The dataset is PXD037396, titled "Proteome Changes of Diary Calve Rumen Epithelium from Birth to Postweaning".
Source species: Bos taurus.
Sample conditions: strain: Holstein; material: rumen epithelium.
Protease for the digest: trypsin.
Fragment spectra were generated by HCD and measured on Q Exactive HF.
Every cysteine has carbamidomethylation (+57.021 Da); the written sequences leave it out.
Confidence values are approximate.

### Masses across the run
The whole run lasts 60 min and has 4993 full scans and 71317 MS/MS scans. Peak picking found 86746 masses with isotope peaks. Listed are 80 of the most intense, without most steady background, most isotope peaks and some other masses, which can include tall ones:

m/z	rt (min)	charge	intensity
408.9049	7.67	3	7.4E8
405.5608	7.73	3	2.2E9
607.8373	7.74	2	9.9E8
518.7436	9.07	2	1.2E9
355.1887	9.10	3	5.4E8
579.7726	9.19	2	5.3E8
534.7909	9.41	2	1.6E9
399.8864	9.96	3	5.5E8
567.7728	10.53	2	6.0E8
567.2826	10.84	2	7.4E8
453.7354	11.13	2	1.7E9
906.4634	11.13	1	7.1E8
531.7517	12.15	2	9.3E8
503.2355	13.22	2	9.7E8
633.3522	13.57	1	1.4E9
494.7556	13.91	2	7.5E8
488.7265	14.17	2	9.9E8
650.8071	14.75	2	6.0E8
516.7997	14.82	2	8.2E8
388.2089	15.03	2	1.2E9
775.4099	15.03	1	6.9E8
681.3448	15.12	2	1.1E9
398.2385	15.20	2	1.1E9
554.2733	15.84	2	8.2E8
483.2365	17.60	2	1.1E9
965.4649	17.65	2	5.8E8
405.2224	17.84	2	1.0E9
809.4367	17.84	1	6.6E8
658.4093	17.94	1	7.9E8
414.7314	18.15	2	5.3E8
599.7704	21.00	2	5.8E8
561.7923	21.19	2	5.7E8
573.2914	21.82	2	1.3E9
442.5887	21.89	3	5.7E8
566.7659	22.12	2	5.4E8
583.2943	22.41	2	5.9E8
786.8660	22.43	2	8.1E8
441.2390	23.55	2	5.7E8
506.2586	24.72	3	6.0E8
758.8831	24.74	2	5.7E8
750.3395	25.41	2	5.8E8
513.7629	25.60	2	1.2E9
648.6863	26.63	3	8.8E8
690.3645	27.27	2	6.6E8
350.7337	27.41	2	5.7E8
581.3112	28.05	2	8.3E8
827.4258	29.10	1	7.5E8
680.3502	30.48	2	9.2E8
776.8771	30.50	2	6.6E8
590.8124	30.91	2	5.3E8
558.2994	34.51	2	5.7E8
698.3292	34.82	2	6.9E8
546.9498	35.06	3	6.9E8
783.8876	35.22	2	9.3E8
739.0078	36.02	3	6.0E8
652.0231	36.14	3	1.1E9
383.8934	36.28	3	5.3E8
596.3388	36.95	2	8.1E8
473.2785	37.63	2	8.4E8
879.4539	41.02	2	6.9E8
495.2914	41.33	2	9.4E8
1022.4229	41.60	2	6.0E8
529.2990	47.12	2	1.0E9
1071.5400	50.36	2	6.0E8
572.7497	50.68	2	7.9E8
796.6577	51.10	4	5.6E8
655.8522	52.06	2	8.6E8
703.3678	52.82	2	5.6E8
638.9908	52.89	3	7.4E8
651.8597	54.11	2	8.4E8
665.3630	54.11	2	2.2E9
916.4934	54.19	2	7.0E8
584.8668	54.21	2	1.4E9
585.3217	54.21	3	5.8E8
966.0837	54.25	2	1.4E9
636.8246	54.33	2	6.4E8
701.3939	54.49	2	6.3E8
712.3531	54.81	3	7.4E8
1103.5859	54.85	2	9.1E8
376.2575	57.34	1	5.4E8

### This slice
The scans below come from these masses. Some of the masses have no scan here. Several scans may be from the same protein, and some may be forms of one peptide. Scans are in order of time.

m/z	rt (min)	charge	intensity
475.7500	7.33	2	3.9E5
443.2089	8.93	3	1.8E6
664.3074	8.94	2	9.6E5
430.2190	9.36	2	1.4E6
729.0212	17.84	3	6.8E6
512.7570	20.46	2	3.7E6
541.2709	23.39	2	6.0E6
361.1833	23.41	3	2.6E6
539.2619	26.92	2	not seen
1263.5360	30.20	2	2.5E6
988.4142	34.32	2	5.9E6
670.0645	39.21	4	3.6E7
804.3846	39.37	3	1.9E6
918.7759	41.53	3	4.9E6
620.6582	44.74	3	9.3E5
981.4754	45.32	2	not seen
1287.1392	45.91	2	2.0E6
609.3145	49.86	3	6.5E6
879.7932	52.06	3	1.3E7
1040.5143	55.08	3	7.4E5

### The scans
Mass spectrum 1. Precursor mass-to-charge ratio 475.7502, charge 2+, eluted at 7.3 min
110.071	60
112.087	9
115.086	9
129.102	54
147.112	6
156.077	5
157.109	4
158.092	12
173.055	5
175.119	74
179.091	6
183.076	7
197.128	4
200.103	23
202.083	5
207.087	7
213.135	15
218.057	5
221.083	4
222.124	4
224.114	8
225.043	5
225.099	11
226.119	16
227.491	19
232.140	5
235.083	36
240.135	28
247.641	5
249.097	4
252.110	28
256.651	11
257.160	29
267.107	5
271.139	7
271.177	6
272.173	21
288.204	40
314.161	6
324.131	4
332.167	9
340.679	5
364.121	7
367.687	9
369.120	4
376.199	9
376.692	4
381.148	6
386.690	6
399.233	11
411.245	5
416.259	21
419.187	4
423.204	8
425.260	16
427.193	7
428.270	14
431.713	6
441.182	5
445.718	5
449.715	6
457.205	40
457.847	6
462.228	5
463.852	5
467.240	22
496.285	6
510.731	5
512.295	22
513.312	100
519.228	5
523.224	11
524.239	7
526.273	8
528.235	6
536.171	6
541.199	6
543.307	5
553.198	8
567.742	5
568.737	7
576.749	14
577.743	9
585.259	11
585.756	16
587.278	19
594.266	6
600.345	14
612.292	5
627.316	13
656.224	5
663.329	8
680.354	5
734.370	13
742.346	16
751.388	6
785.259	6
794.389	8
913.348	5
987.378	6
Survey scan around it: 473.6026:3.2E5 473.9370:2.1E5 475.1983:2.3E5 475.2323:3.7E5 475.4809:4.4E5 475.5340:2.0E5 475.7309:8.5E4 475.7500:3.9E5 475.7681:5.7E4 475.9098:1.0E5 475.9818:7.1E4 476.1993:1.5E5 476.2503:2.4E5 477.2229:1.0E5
Peptide candidates:
1. AQAHDRPR - 99%
Interpreted peaks:
175.12	y1
272.17	y2
428.27	y3
543.31	y4
680.35	y5
340.68	y5²⁺
751.39	y6
376.20	y6²⁺
200.10	b2
271.14	b3
523.22	b5
157.11	y1-H2O
158.09	y1-NH3
411.25	y3-NH3
526.27	y4-NH3
663.33	y5-NH3
332.17	y5-NH3²⁺
734.37	y6-NH3
367.69	y6-NH3²⁺
431.71	y7-NH3²⁺
183.08	b2-NH3
467.24	precursor-NH3²⁺
324.13	int(AHD)
110.07	imm(H)
112.09	imm(R-NH3)

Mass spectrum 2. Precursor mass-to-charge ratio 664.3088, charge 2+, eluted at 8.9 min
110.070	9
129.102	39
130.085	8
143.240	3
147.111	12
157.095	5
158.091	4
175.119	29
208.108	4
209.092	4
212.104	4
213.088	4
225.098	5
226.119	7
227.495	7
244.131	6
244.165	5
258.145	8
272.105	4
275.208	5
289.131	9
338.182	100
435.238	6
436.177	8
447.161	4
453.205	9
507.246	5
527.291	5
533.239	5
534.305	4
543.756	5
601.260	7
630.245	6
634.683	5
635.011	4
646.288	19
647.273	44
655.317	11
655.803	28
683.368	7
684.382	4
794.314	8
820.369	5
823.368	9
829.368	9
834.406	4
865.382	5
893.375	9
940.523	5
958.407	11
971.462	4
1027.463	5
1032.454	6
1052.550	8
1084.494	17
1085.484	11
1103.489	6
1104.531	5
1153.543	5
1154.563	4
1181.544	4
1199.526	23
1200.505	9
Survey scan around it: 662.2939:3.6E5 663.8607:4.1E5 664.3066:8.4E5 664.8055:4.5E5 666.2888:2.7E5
Peptide candidates:
1. KDGGFCEVCKK - 99%
Interpreted peaks:
147.11	y1
275.21	y2
435.24	y3
534.31	y4
823.37	y6
1027.46	y8
1084.49	y9
1199.53	y10
244.13	b2
794.31	b7
893.38	b8
129.10	y1-H2O
130.09	y1-NH3
226.12	b2-H2O
647.27	b6-H2O
865.38	a8
655.32	precursor-H2O²⁺
655.80	precursor-NH3²⁺

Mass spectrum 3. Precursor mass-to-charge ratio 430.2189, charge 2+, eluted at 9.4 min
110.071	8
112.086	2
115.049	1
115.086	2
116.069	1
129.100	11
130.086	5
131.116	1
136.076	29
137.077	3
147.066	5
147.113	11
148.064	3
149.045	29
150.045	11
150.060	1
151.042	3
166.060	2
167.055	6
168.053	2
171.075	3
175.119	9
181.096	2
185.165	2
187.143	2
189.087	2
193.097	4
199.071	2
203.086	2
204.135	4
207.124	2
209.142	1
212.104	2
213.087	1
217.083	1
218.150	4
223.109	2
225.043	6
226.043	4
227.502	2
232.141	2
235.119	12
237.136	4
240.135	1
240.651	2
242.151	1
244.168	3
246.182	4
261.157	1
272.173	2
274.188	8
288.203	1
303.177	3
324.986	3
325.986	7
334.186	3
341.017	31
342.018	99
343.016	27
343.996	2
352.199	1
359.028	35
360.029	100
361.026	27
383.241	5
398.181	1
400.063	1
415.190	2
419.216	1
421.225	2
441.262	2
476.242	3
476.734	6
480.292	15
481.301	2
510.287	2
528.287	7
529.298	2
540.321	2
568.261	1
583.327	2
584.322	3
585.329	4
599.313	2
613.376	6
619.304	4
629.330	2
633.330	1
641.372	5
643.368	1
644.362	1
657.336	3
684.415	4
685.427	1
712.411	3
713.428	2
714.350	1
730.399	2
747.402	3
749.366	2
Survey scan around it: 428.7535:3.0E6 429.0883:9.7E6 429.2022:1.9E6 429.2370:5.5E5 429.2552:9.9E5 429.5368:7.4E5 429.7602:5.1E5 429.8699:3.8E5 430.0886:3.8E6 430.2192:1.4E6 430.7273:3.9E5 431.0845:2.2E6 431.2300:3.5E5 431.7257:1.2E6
Peptide candidates:
1. ESYPHVK - 90%
Interpreted peaks:
147.11	y1
246.18	y2
383.24	y3
480.29	y4
240.65	y4²⁺
643.37	y5
730.40	y6
217.08	b2
130.09	y1-NH3
232.14	y4-NH3²⁺
199.07	b2-H2O
189.09	a2
110.07	imm(H)
136.08	imm(Y)

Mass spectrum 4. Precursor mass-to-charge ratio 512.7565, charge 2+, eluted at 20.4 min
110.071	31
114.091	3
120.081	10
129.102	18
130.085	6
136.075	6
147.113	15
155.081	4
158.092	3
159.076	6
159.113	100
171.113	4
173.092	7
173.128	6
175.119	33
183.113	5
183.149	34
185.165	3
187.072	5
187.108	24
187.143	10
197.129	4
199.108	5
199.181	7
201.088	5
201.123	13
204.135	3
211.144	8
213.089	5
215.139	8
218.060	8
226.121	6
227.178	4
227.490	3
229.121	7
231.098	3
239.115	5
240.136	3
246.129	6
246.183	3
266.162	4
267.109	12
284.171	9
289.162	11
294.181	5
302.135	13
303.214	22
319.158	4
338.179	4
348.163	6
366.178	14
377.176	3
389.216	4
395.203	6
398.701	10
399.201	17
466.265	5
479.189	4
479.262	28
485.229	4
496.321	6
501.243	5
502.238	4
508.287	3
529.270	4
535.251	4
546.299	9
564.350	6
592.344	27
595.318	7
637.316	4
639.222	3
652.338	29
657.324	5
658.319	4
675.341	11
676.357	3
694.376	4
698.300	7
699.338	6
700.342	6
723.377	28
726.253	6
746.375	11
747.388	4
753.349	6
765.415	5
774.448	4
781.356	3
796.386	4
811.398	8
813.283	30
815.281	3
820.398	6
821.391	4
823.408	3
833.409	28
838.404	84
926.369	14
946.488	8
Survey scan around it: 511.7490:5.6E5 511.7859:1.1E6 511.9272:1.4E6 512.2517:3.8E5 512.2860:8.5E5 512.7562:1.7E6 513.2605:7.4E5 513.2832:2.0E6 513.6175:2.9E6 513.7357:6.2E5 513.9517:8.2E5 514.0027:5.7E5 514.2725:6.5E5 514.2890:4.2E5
Peptide candidates:
1. SVDAGSLGYR - 99%
Interpreted peaks:
175.12	y1
338.18	y2
395.20	y3
508.29	y4
595.32	y5
652.34	y6
723.38	y7
838.40	y8
187.11	b2
302.14	b3
158.09	y1-NH3
820.40	y8-H2O
159.11	a2
136.08	imm(Y)
Looks chimeric with: HEVLLISAEQDKR, charge 3, m/z 513.28; its peaks: b2 267.11, y2 303.21, b3 366.18, b4 479.26, y4 546.30, b5 592.34, y5 675.34, y6 746.38, y7 833.41, y8 946.49

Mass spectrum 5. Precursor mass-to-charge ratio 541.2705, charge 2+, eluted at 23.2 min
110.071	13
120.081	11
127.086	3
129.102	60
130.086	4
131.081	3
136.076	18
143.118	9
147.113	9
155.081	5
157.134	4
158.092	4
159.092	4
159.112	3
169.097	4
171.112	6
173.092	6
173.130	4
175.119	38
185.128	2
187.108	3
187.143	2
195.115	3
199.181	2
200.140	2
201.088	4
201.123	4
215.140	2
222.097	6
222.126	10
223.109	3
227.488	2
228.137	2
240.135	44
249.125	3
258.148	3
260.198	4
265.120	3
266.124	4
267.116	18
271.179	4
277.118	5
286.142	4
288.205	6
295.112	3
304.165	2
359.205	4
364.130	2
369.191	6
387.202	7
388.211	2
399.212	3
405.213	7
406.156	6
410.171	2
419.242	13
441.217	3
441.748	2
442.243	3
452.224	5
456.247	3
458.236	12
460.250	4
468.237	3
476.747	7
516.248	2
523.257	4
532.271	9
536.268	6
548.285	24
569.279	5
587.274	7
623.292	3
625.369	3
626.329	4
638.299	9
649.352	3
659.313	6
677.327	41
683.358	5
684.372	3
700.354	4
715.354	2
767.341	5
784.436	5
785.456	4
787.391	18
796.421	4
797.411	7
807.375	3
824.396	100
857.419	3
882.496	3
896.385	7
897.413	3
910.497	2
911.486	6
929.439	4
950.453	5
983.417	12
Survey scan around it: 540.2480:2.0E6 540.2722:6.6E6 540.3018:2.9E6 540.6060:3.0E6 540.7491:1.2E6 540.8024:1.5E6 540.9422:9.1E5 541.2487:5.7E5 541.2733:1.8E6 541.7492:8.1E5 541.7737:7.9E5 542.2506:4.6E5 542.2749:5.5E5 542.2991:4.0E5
Peptide candidates:
1. EKFEEMIR - 99%
Interpreted peaks:
175.12	y1
288.21	y2
419.24	y3
548.29	y4
677.33	y5
824.40	y6
476.75	y7²⁺
405.21	b3
158.09	y1-NH3
271.18	y2-NH3
659.31	y5-H2O
807.38	y6-NH3
468.24	y7-NH3²⁺
240.14	b2-H2O
387.20	b3-H2O
516.25	b4-H2O
249.13	int(FE-CO)
277.12	int(FE)
120.08	imm(F)
Looks chimeric with: VSEEWYNR, charge 2, m/z 541.75; its peaks: b2 187.11, y3 452.22, y4 638.30, y5 767.34, y6 896.39, y7 983.42

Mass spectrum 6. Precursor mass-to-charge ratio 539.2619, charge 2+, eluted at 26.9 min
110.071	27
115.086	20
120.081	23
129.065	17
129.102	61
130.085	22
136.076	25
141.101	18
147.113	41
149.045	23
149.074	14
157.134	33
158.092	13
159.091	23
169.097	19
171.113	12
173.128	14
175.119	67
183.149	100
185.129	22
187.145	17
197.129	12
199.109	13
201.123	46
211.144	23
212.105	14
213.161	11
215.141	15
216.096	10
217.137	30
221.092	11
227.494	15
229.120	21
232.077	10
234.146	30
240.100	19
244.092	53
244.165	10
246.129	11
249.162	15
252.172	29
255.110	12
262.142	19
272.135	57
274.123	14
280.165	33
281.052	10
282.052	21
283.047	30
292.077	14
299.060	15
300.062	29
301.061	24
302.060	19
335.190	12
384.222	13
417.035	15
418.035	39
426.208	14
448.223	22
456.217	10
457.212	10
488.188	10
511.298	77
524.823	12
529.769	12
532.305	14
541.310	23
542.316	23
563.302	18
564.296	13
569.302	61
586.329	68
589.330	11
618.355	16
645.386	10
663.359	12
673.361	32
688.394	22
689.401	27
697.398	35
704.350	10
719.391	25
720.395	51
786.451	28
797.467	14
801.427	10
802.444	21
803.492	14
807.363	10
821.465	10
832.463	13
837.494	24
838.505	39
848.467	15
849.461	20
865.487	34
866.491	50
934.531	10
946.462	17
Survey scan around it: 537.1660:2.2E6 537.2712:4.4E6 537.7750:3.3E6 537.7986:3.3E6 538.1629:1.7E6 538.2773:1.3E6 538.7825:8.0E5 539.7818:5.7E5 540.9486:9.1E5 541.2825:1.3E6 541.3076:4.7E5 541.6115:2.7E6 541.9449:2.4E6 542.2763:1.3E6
Peptide candidates:
1. MCLGEQLAR - 55%
2. another sequence or form - 45%
Interpreted peaks:
175.12	y1
673.36	y6
786.45	y7
292.08	b2
158.09	y1-NH3
Looks chimeric with: AGDLGVDLTSK, charge 2, m/z 538.28; its peaks: b2 129.07, y1 147.11, y2 234.15, b3 244.09, y3 335.19, y5 563.30, y7 719.39

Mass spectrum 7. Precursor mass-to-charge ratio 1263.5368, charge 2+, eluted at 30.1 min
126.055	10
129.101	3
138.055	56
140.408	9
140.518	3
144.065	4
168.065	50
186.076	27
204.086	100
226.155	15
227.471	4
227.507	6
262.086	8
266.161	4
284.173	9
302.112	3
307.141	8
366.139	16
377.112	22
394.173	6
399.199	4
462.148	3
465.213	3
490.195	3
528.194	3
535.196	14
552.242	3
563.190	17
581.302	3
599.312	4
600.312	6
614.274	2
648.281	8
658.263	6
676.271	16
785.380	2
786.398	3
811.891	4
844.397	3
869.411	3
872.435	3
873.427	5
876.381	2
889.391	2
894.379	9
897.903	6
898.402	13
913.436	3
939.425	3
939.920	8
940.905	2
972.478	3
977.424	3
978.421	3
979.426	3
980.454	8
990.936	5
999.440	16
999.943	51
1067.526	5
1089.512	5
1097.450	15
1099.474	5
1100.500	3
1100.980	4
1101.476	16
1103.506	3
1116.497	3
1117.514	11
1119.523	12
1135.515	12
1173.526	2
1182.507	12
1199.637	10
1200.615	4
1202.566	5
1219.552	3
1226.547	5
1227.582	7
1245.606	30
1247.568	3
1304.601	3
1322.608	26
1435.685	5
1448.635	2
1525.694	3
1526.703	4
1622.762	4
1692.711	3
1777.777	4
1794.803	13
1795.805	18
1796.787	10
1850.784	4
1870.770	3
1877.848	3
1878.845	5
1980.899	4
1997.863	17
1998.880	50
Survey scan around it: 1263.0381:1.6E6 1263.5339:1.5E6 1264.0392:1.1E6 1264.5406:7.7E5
Peptide candidates:
1. TCDWLPKPN[Glycan:HexNAc2Hex2]MSASCK via the M+1 peak - 90%
Interpreted peaks:
307.14	y2
394.17	y3
465.21	y4
552.24	y5
894.38	y8
1119.52	y10
262.09	b2
377.11	b3
563.19	b4
676.27	b5
129.10	y1-H2O
658.26	b5-H2O
980.45	b8-H2O
535.20	a4
648.28	a5
138.06	ox HexNAc fragment
144.07	ox HexNAc fragment
168.07	ox HexNAc-2H2O
186.08	ox HexNAc-H2O
204.09	ox HexNAc
366.14	ox HexHexNAc
528.19	ox Hex2HexNAc
897.90	Y0²⁺
999.44	Y1²⁺
1100.98	Y2²⁺
1794.80	Y0
1997.86	Y1
226.16	int(PK)
302.11	int(DW)
898.40	Y0²⁺ M+1
999.94	Y1²⁺ M+1
1101.48	Y2²⁺ M+1
1795.81	Y0 M+1
1998.88	Y1 M+1

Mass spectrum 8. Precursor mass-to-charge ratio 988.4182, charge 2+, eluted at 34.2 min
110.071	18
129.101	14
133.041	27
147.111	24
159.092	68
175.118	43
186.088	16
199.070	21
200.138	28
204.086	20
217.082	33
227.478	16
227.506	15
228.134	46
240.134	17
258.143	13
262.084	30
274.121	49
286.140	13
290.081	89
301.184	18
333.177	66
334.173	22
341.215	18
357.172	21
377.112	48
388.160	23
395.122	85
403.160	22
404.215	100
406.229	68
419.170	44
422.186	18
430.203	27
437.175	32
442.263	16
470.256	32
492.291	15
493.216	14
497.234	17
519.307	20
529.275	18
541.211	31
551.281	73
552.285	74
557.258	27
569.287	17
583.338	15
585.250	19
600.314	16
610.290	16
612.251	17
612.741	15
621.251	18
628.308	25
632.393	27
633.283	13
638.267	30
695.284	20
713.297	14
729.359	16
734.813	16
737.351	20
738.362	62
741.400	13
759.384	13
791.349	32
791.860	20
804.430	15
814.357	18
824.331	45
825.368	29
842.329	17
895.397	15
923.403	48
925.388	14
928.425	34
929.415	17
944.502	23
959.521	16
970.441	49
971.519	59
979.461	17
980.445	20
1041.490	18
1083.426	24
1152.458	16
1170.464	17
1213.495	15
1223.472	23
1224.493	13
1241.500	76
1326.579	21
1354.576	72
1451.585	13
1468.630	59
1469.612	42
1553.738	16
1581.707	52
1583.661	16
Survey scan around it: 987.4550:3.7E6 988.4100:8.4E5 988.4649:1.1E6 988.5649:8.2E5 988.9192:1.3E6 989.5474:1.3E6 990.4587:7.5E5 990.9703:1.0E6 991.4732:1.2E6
Peptide candidates:
1. GQMSHPGEVCSALNLCES - 99%
Interpreted peaks:
395.12	y3
186.09	b2
541.21	b5
638.27	b6
695.28	b7
824.33	b8
923.40	b9
1083.43	b10
1170.46	b11
1241.50	b12
621.25	b12²⁺
1354.58	b13
1468.63	b14
734.81	b14²⁺
1581.71	b15
791.35	b15²⁺
217.08	y2-H2O
377.11	y3-H2O
1152.46	b11-H2O
1223.47	b12-H2O
1224.49	b12-NH3
612.25	b12-H2O²⁺
612.74	b12-NH3²⁺
1451.59	b14-NH3
895.40	a9
1213.50	a12
1326.58	a13
286.14	int(GEV)
341.22	int(LNL)
388.16	int(NLC)
403.16	int(LCE)
110.07	imm(H)
133.04	imm(C(cam))

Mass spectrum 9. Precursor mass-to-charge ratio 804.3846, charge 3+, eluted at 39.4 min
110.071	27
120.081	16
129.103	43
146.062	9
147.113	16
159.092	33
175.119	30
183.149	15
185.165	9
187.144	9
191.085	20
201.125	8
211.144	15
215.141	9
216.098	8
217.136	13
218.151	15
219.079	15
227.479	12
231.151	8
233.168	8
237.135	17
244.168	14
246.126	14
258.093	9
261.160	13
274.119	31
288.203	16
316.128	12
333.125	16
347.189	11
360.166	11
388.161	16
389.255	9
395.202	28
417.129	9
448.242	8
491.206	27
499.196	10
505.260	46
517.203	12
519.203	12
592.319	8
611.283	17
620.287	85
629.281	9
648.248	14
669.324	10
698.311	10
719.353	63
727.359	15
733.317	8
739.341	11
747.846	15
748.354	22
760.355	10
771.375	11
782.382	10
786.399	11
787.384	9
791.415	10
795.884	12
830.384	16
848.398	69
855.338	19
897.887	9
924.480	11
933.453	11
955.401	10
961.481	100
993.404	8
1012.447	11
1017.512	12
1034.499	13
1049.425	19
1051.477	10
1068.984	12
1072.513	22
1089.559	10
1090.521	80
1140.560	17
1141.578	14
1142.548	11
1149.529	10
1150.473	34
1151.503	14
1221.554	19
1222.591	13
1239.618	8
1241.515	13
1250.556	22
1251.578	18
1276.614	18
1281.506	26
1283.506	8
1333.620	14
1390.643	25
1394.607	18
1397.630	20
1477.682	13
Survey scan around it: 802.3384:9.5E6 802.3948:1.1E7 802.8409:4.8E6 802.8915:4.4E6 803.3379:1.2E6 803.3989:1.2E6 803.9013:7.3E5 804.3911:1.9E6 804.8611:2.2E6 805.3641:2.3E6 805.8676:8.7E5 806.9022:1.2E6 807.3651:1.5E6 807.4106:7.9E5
Peptide candidates:
1. KFLLDGDEVIMTGHCQGDGYR - 90%
Interpreted peaks:
175.12	y1
395.20	y3
855.34	y7
1049.43	y9
1150.47	y10
1281.51	y11
1394.61	y12
897.89	y16²⁺
955.40	y17²⁺
389.26	b3
1017.51	b9
110.07	imm(H)
120.08	imm(F)

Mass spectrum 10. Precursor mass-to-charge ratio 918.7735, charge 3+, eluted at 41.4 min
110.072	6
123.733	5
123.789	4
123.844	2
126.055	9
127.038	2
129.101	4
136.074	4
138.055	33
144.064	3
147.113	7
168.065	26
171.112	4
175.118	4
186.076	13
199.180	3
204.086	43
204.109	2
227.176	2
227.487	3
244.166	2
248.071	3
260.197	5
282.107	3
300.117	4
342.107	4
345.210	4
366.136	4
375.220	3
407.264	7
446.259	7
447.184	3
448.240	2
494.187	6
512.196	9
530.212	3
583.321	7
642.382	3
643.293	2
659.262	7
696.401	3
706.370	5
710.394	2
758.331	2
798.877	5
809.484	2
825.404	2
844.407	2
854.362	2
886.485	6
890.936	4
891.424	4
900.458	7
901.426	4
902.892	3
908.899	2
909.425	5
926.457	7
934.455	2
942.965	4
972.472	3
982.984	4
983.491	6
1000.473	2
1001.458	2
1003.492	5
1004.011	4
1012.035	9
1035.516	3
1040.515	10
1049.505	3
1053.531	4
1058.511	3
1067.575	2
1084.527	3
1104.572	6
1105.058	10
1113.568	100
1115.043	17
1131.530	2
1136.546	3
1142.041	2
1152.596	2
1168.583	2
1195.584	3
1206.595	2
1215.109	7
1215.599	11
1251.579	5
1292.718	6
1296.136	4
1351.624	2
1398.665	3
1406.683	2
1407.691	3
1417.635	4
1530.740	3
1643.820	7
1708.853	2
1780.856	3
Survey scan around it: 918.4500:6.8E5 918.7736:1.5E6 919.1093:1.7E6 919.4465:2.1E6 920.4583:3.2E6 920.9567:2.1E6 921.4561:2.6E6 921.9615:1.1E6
Peptide candidates:
1. LIDNNRTEEEILHALDK plus an N-glycan near 730 Da; its composition is open, taking the precursor as the M+1 isotope peak - 90%
Interpreted peaks:
147.11	y1
375.22	y3
446.26	y4
583.32	y5
696.40	y6
809.48	y7
1067.58	y9
227.18	b2
129.10	y1-H2O
199.18	a2
138.06	ox HexNAc fragment
144.06	ox HexNAc fragment
168.07	ox HexNAc-2H2O
186.08	ox HexNAc-H2O
204.09	ox HexNAc
366.14	ox HexHexNAc
1012.04	Y0²⁺
1113.57	Y1²⁺
1215.11	Y2²⁺
1296.14	Y3²⁺
110.07	imm(H)

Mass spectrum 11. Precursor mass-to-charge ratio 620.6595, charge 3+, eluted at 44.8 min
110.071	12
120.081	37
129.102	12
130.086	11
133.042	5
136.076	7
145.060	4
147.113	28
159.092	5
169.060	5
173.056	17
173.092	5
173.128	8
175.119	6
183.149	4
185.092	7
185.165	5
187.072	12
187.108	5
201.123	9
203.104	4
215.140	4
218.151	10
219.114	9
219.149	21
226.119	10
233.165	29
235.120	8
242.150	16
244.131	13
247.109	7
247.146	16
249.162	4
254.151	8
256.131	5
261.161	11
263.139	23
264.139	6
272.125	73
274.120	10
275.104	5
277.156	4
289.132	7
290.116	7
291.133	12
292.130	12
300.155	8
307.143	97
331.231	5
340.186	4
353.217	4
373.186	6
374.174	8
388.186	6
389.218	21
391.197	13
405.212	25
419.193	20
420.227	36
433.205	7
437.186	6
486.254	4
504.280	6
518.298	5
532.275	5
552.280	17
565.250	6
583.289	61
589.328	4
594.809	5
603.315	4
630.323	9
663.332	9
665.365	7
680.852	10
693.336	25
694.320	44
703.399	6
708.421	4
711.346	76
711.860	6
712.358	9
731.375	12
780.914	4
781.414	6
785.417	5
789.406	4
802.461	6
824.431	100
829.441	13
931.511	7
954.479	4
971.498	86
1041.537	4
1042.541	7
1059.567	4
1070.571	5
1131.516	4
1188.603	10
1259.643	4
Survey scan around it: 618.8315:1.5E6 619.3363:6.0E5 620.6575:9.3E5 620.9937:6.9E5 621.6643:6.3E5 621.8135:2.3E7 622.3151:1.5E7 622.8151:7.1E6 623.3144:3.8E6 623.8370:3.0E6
Peptide candidates:
1. EGIVTTAEQEVKEDIAK - 90%
Interpreted peaks:
147.11	y1
218.15	y2
331.23	y3
703.40	y6
802.46	y7
931.51	y8
1059.57	y9
1188.60	y10
594.81	y10²⁺
1259.64	y11
630.32	y11²⁺
680.85	y12²⁺
731.38	y13²⁺
780.91	y14²⁺
187.07	b2
300.16	b3
129.10	y1-H2O
130.09	y1-NH3
201.12	y2-NH3
1042.54	y9-NH3
169.06	b2-H2O
781.41	y14²⁺ M+1

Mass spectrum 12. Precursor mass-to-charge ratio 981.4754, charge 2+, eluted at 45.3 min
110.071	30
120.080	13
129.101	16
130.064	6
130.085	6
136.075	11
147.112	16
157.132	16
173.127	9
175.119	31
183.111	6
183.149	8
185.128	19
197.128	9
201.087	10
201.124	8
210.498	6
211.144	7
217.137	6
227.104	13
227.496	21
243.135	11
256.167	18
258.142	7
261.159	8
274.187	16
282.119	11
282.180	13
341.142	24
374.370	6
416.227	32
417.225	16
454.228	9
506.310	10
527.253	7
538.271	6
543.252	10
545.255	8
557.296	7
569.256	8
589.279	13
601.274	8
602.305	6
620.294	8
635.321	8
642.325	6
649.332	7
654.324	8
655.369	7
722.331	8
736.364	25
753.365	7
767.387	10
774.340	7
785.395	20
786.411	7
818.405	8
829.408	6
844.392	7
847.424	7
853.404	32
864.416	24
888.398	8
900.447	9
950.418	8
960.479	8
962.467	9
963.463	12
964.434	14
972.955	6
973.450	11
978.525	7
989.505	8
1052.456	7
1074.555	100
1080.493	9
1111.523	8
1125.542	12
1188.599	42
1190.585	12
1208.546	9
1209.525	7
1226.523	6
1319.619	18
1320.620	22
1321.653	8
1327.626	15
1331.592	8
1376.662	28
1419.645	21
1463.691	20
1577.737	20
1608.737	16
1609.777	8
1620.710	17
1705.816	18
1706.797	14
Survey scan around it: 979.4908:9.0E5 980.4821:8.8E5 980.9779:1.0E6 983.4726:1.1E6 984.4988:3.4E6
Peptide candidates:
1. ALAENSGMNPIQTMTEVR - 99%
Interpreted peaks:
175.12	y1
274.19	y2
635.32	y5
736.36	y6
864.42	y7
1074.56	y9
1188.60	y10
1376.66	y12
1463.69	y13
1577.74	y14
1706.80	y15
185.13	b2
256.17	b3
774.34	b8
888.40	b9
1327.63	b13
960.48	y8-NH3
569.26	b6-NH3
157.13	a2
972.96	precursor-NH3²⁺
973.45	precursor-NH3²⁺ M+1

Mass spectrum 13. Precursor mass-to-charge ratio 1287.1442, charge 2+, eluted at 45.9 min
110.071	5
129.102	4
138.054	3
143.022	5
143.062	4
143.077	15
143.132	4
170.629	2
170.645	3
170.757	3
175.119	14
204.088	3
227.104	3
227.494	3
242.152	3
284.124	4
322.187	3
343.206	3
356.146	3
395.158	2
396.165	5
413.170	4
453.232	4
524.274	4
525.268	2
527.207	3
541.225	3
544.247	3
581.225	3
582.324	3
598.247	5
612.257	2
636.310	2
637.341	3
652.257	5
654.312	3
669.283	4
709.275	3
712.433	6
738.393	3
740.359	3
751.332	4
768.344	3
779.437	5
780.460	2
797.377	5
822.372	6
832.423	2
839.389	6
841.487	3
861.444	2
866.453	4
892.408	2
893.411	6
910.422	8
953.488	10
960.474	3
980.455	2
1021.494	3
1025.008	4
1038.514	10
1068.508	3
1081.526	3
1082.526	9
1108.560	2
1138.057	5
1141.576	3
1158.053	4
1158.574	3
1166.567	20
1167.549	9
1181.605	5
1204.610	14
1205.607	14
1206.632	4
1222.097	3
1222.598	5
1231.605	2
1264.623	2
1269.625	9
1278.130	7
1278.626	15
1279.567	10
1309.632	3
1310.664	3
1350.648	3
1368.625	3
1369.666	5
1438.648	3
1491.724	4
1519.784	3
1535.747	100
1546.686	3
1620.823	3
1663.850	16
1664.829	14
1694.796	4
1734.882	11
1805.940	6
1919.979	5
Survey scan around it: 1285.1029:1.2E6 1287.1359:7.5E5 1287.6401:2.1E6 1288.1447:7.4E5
Peptide candidates:
1. LQGPEENAAKPEQVESQTLAMFR - 99%
Interpreted peaks:
175.12	y1
322.19	y2
453.23	y3
524.27	y4
637.34	y5
738.39	y6
866.45	y7
953.49	y8
1082.53	y9
1181.61	y10
1309.63	y11
1535.75	y13
1663.85	y14
832.42	y14²⁺
1734.88	y15
1805.94	y16
1919.98	y17
960.47	y17²⁺
1025.01	y18²⁺
1138.06	y20²⁺
1166.57	y21²⁺
242.15	b2
525.27	b5
654.31	b6
768.34	b7
839.39	b8
910.42	b9
1038.51	b10
1264.62	b12
1491.72	b14
1158.05	y21-NH3²⁺
1222.10	y22-NH3²⁺
636.31	b6-H2O
751.33	b7-NH3
822.37	b8-NH3
892.41	b9-H2O
893.41	b9-NH3
1021.49	b10-NH3
740.36	a7
1278.13	precursor-H2O²⁺
1278.63	precursor-NH3²⁺
227.10	int(PE)
284.12	int(GPE)
356.15	int(PEE)
413.17	int(GPEE)
541.23	int(PEENA)
1222.60	y22-NH3²⁺ M+1

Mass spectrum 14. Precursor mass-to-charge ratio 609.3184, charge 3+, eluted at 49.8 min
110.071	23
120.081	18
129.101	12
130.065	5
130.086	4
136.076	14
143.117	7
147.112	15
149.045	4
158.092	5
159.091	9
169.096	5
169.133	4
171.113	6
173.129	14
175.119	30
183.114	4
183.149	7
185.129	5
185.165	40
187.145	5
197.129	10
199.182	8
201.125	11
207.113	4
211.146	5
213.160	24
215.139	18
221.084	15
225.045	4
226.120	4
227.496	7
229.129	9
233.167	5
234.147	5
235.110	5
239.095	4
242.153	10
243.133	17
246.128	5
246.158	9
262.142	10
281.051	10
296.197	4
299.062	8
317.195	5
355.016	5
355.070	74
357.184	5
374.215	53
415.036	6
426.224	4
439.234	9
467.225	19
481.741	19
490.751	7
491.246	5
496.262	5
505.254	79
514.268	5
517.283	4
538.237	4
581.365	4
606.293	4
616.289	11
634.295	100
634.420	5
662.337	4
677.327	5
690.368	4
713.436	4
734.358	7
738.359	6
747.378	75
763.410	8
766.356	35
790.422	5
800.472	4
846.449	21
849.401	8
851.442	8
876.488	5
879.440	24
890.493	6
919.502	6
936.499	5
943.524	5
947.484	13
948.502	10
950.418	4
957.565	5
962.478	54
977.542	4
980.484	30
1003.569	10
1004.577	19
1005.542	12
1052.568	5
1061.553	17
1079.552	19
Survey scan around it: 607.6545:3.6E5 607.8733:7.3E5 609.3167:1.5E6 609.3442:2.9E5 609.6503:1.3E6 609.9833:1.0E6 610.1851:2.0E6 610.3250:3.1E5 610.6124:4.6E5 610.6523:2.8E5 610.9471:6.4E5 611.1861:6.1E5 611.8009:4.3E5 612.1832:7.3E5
Peptide candidates:
1. LDTHPAMITVLEMGAAR - 98%
Interpreted peaks:
175.12	y1
246.16	y2
317.20	y3
374.22	y4
505.25	y5
634.30	y6
747.38	y7
846.45	y8
947.48	y9
467.23	b4
766.36	b7
879.44	b8
980.48	b9
490.75	b9²⁺
1079.55	b10
158.09	y1-NH3
229.13	y2-NH3
357.18	y4-NH3
616.29	y6-H2O
962.48	b9-H2O
481.74	b9-H2O²⁺
1061.55	b10-H2O
201.13	a2
738.36	a7
851.44	a8
169.10	int(PA)
185.17	int(VL-CO)
187.15	int(IT-CO)
197.13	int(IT-H2O)
213.16	int(VL)
215.14	int(IT)
243.13	int(LE)
514.27	int(PAMIT)
110.07	imm(H)

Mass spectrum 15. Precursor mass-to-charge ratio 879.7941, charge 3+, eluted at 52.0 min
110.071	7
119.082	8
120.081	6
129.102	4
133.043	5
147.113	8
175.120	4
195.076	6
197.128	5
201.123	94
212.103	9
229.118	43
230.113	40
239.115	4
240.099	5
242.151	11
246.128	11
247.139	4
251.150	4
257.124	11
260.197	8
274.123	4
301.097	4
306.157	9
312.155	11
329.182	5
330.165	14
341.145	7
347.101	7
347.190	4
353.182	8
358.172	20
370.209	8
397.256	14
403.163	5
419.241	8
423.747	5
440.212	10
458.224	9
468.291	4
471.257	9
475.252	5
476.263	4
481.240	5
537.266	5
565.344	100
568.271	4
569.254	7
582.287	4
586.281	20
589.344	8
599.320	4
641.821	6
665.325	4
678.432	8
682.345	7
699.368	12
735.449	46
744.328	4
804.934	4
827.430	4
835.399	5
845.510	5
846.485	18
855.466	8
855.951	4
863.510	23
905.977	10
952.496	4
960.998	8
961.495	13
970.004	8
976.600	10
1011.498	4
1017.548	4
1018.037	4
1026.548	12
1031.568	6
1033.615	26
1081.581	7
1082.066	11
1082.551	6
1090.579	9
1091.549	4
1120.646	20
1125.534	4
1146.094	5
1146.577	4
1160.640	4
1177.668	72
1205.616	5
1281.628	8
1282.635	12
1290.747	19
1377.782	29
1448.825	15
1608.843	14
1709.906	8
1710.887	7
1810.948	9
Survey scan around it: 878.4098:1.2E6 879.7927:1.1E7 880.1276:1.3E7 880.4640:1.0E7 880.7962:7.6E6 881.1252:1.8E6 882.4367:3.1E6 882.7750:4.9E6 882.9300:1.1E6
Peptide candidates:
1. DITQQLQTTCASLGSGLQGLPAHIK - 99%
Interpreted peaks:
147.11	y1
260.20	y2
397.26	y3
468.29	y4
565.34	y5
678.43	y6
735.45	y7
863.51	y8
976.60	y9
1033.62	y10
1120.65	y11
1177.67	y12
589.34	y12²⁺
1290.75	y13
1377.78	y14
1448.83	y15
1608.84	y16
804.93	y16²⁺
1709.91	y17
855.47	y17²⁺
1810.95	y18
905.98	y18²⁺
970.00	y19²⁺
1026.55	y20²⁺
1090.58	y21²⁺
229.12	b2
330.17	b3
458.22	b4
586.28	b5
699.37	b6
827.43	b7
129.10	y1-H2O
846.49	y8-NH3
423.75	y8-NH3²⁺
1160.64	y12-NH3
961.00	y19-H2O²⁺
961.50	y19-NH3²⁺
1017.55	y20-H2O²⁺
1018.04	y20-NH3²⁺
1081.58	y21-H2O²⁺
1082.07	y21-NH3²⁺
1146.09	y22-NH3²⁺
312.16	b3-H2O
440.21	b4-H2O
568.27	b5-H2O
569.25	b5-NH3
682.35	b6-NH3
1011.50	b9-H2O
201.12	a2
212.10	int(TQ-H2O)
230.11	int(TQ)
242.15	int(QL)
251.15	int(HI)
257.12	int(QQ)
306.16	int(PAH)
329.18	int(ASLG)
358.17	int(TQQ)
370.21	int(QQL)
419.24	int(LPAH)
471.26	int(ITQQ)
110.07	imm(H)
133.04	imm(C(cam))

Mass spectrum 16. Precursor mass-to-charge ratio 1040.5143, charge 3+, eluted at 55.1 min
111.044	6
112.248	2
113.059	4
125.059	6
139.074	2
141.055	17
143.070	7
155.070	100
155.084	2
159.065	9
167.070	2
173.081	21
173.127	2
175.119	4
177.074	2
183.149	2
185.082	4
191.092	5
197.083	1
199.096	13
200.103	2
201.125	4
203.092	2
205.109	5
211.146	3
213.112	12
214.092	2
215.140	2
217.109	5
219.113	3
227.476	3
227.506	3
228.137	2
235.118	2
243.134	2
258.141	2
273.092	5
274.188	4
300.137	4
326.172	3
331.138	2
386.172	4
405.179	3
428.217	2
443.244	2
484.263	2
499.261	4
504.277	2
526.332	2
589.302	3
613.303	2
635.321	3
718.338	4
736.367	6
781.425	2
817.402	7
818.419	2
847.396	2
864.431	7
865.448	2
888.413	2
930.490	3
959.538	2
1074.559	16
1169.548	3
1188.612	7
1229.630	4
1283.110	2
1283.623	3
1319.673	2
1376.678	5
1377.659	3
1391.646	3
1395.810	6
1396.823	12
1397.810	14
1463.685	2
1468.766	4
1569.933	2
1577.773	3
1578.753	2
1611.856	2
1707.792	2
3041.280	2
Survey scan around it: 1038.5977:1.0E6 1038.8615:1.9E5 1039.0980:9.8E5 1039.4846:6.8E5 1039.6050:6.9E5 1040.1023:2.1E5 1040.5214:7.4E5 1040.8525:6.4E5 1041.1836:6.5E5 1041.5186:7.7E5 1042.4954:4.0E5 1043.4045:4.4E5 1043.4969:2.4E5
Relative to scan 12, the neutral mass is about 1157.58 Da heavier. Shared peaks include scan 12's y2, y5, y6, y7, y9, y10, y12 and y13.
Peptide candidates:
1. AFADALEVIPMALAENSGMNPIQTMTEVR - 99%
Interpreted peaks:
175.12	y1
274.19	y2
504.28	y4
635.32	y5
736.37	y6
864.43	y7
1074.56	y9
1188.61	y10
1376.68	y12
1463.69	y13
219.11	b2
405.18	b4
589.30	b6
718.34	b7
817.40	b8
930.49	b9
1229.63	b12
847.40	y7-NH3

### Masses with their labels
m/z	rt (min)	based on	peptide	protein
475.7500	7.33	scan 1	AQAHDRPR	TRAP1
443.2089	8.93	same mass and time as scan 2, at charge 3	KDGGFCEVCKK	PSAP
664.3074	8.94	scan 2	KDGGFCEVCKK	PSAP
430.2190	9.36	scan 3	ESYPHVK	PLIN3
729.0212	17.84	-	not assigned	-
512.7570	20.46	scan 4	SVDAGSLGYR	TRAP1
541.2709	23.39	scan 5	EKFEEMIR	CCT5
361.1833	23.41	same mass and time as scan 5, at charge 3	EKFEEMIR	CCT5
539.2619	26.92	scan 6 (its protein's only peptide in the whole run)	MCLGEQLAR (uncertain)	CYP2J30, if the peptide is right (rests on one peptide)
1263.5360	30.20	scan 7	TCDWLPKPN[Glycan:HexNAc2Hex2]MSASCK via the M+1 peak	PSAP
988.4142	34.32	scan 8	GQMSHPGEVCSALNLCES	PSAP
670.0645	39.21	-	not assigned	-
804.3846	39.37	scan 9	KFLLDGDEVIMTGHCQGDGYR	FAH
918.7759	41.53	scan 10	LIDNNRTEEEILHALDK carrying about 730 Da of N-glycan of unsettled composition, taking the precursor as the M+1 isotope peak	PSAP
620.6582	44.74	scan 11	EGIVTTAEQEVKEDIAK	TRAP1
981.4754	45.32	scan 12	ALAENSGMNPIQTMTEVR	CCT5
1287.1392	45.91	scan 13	LQGPEENAAKPEQVESQTLAMFR	PLIN3
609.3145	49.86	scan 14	LDTHPAMITVLEMGAAR	TRAP1
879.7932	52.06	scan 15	DITQQLQTTCASLGSGLQGLPAHIK	PLIN3
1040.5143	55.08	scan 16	AFADALEVIPMALAENSGMNPIQTMTEVR	CCT5

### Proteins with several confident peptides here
- Scans 1, 4, 11 and 14: 4 peptides of Heat shock protein 75 kDa, mitochondrial (TRAP1, Q2TBI4). These scans cover residues 220-229, 318-325, 449-465 and 602-618 of its 703 residues.
- Scans 2, 7, 8 and 10: 4 peptides of Prosaposin (PSAP, P26779). These scans cover residues 93-107, 123-140, 329-345 and 405-415 of its 525 residues.
- Scans 3, 13 and 15: 3 peptides of Perilipin (PLIN3, Q3SX32). These scans cover residues 51-57 and 313-360 of its 438 residues.
- Scans 5, 12 and 16: 3 peptides of T-complex protein 1 subunit epsilon (CCT5, F1MWD3). These scans cover residues 283-290 and 450-478 of its 541 residues.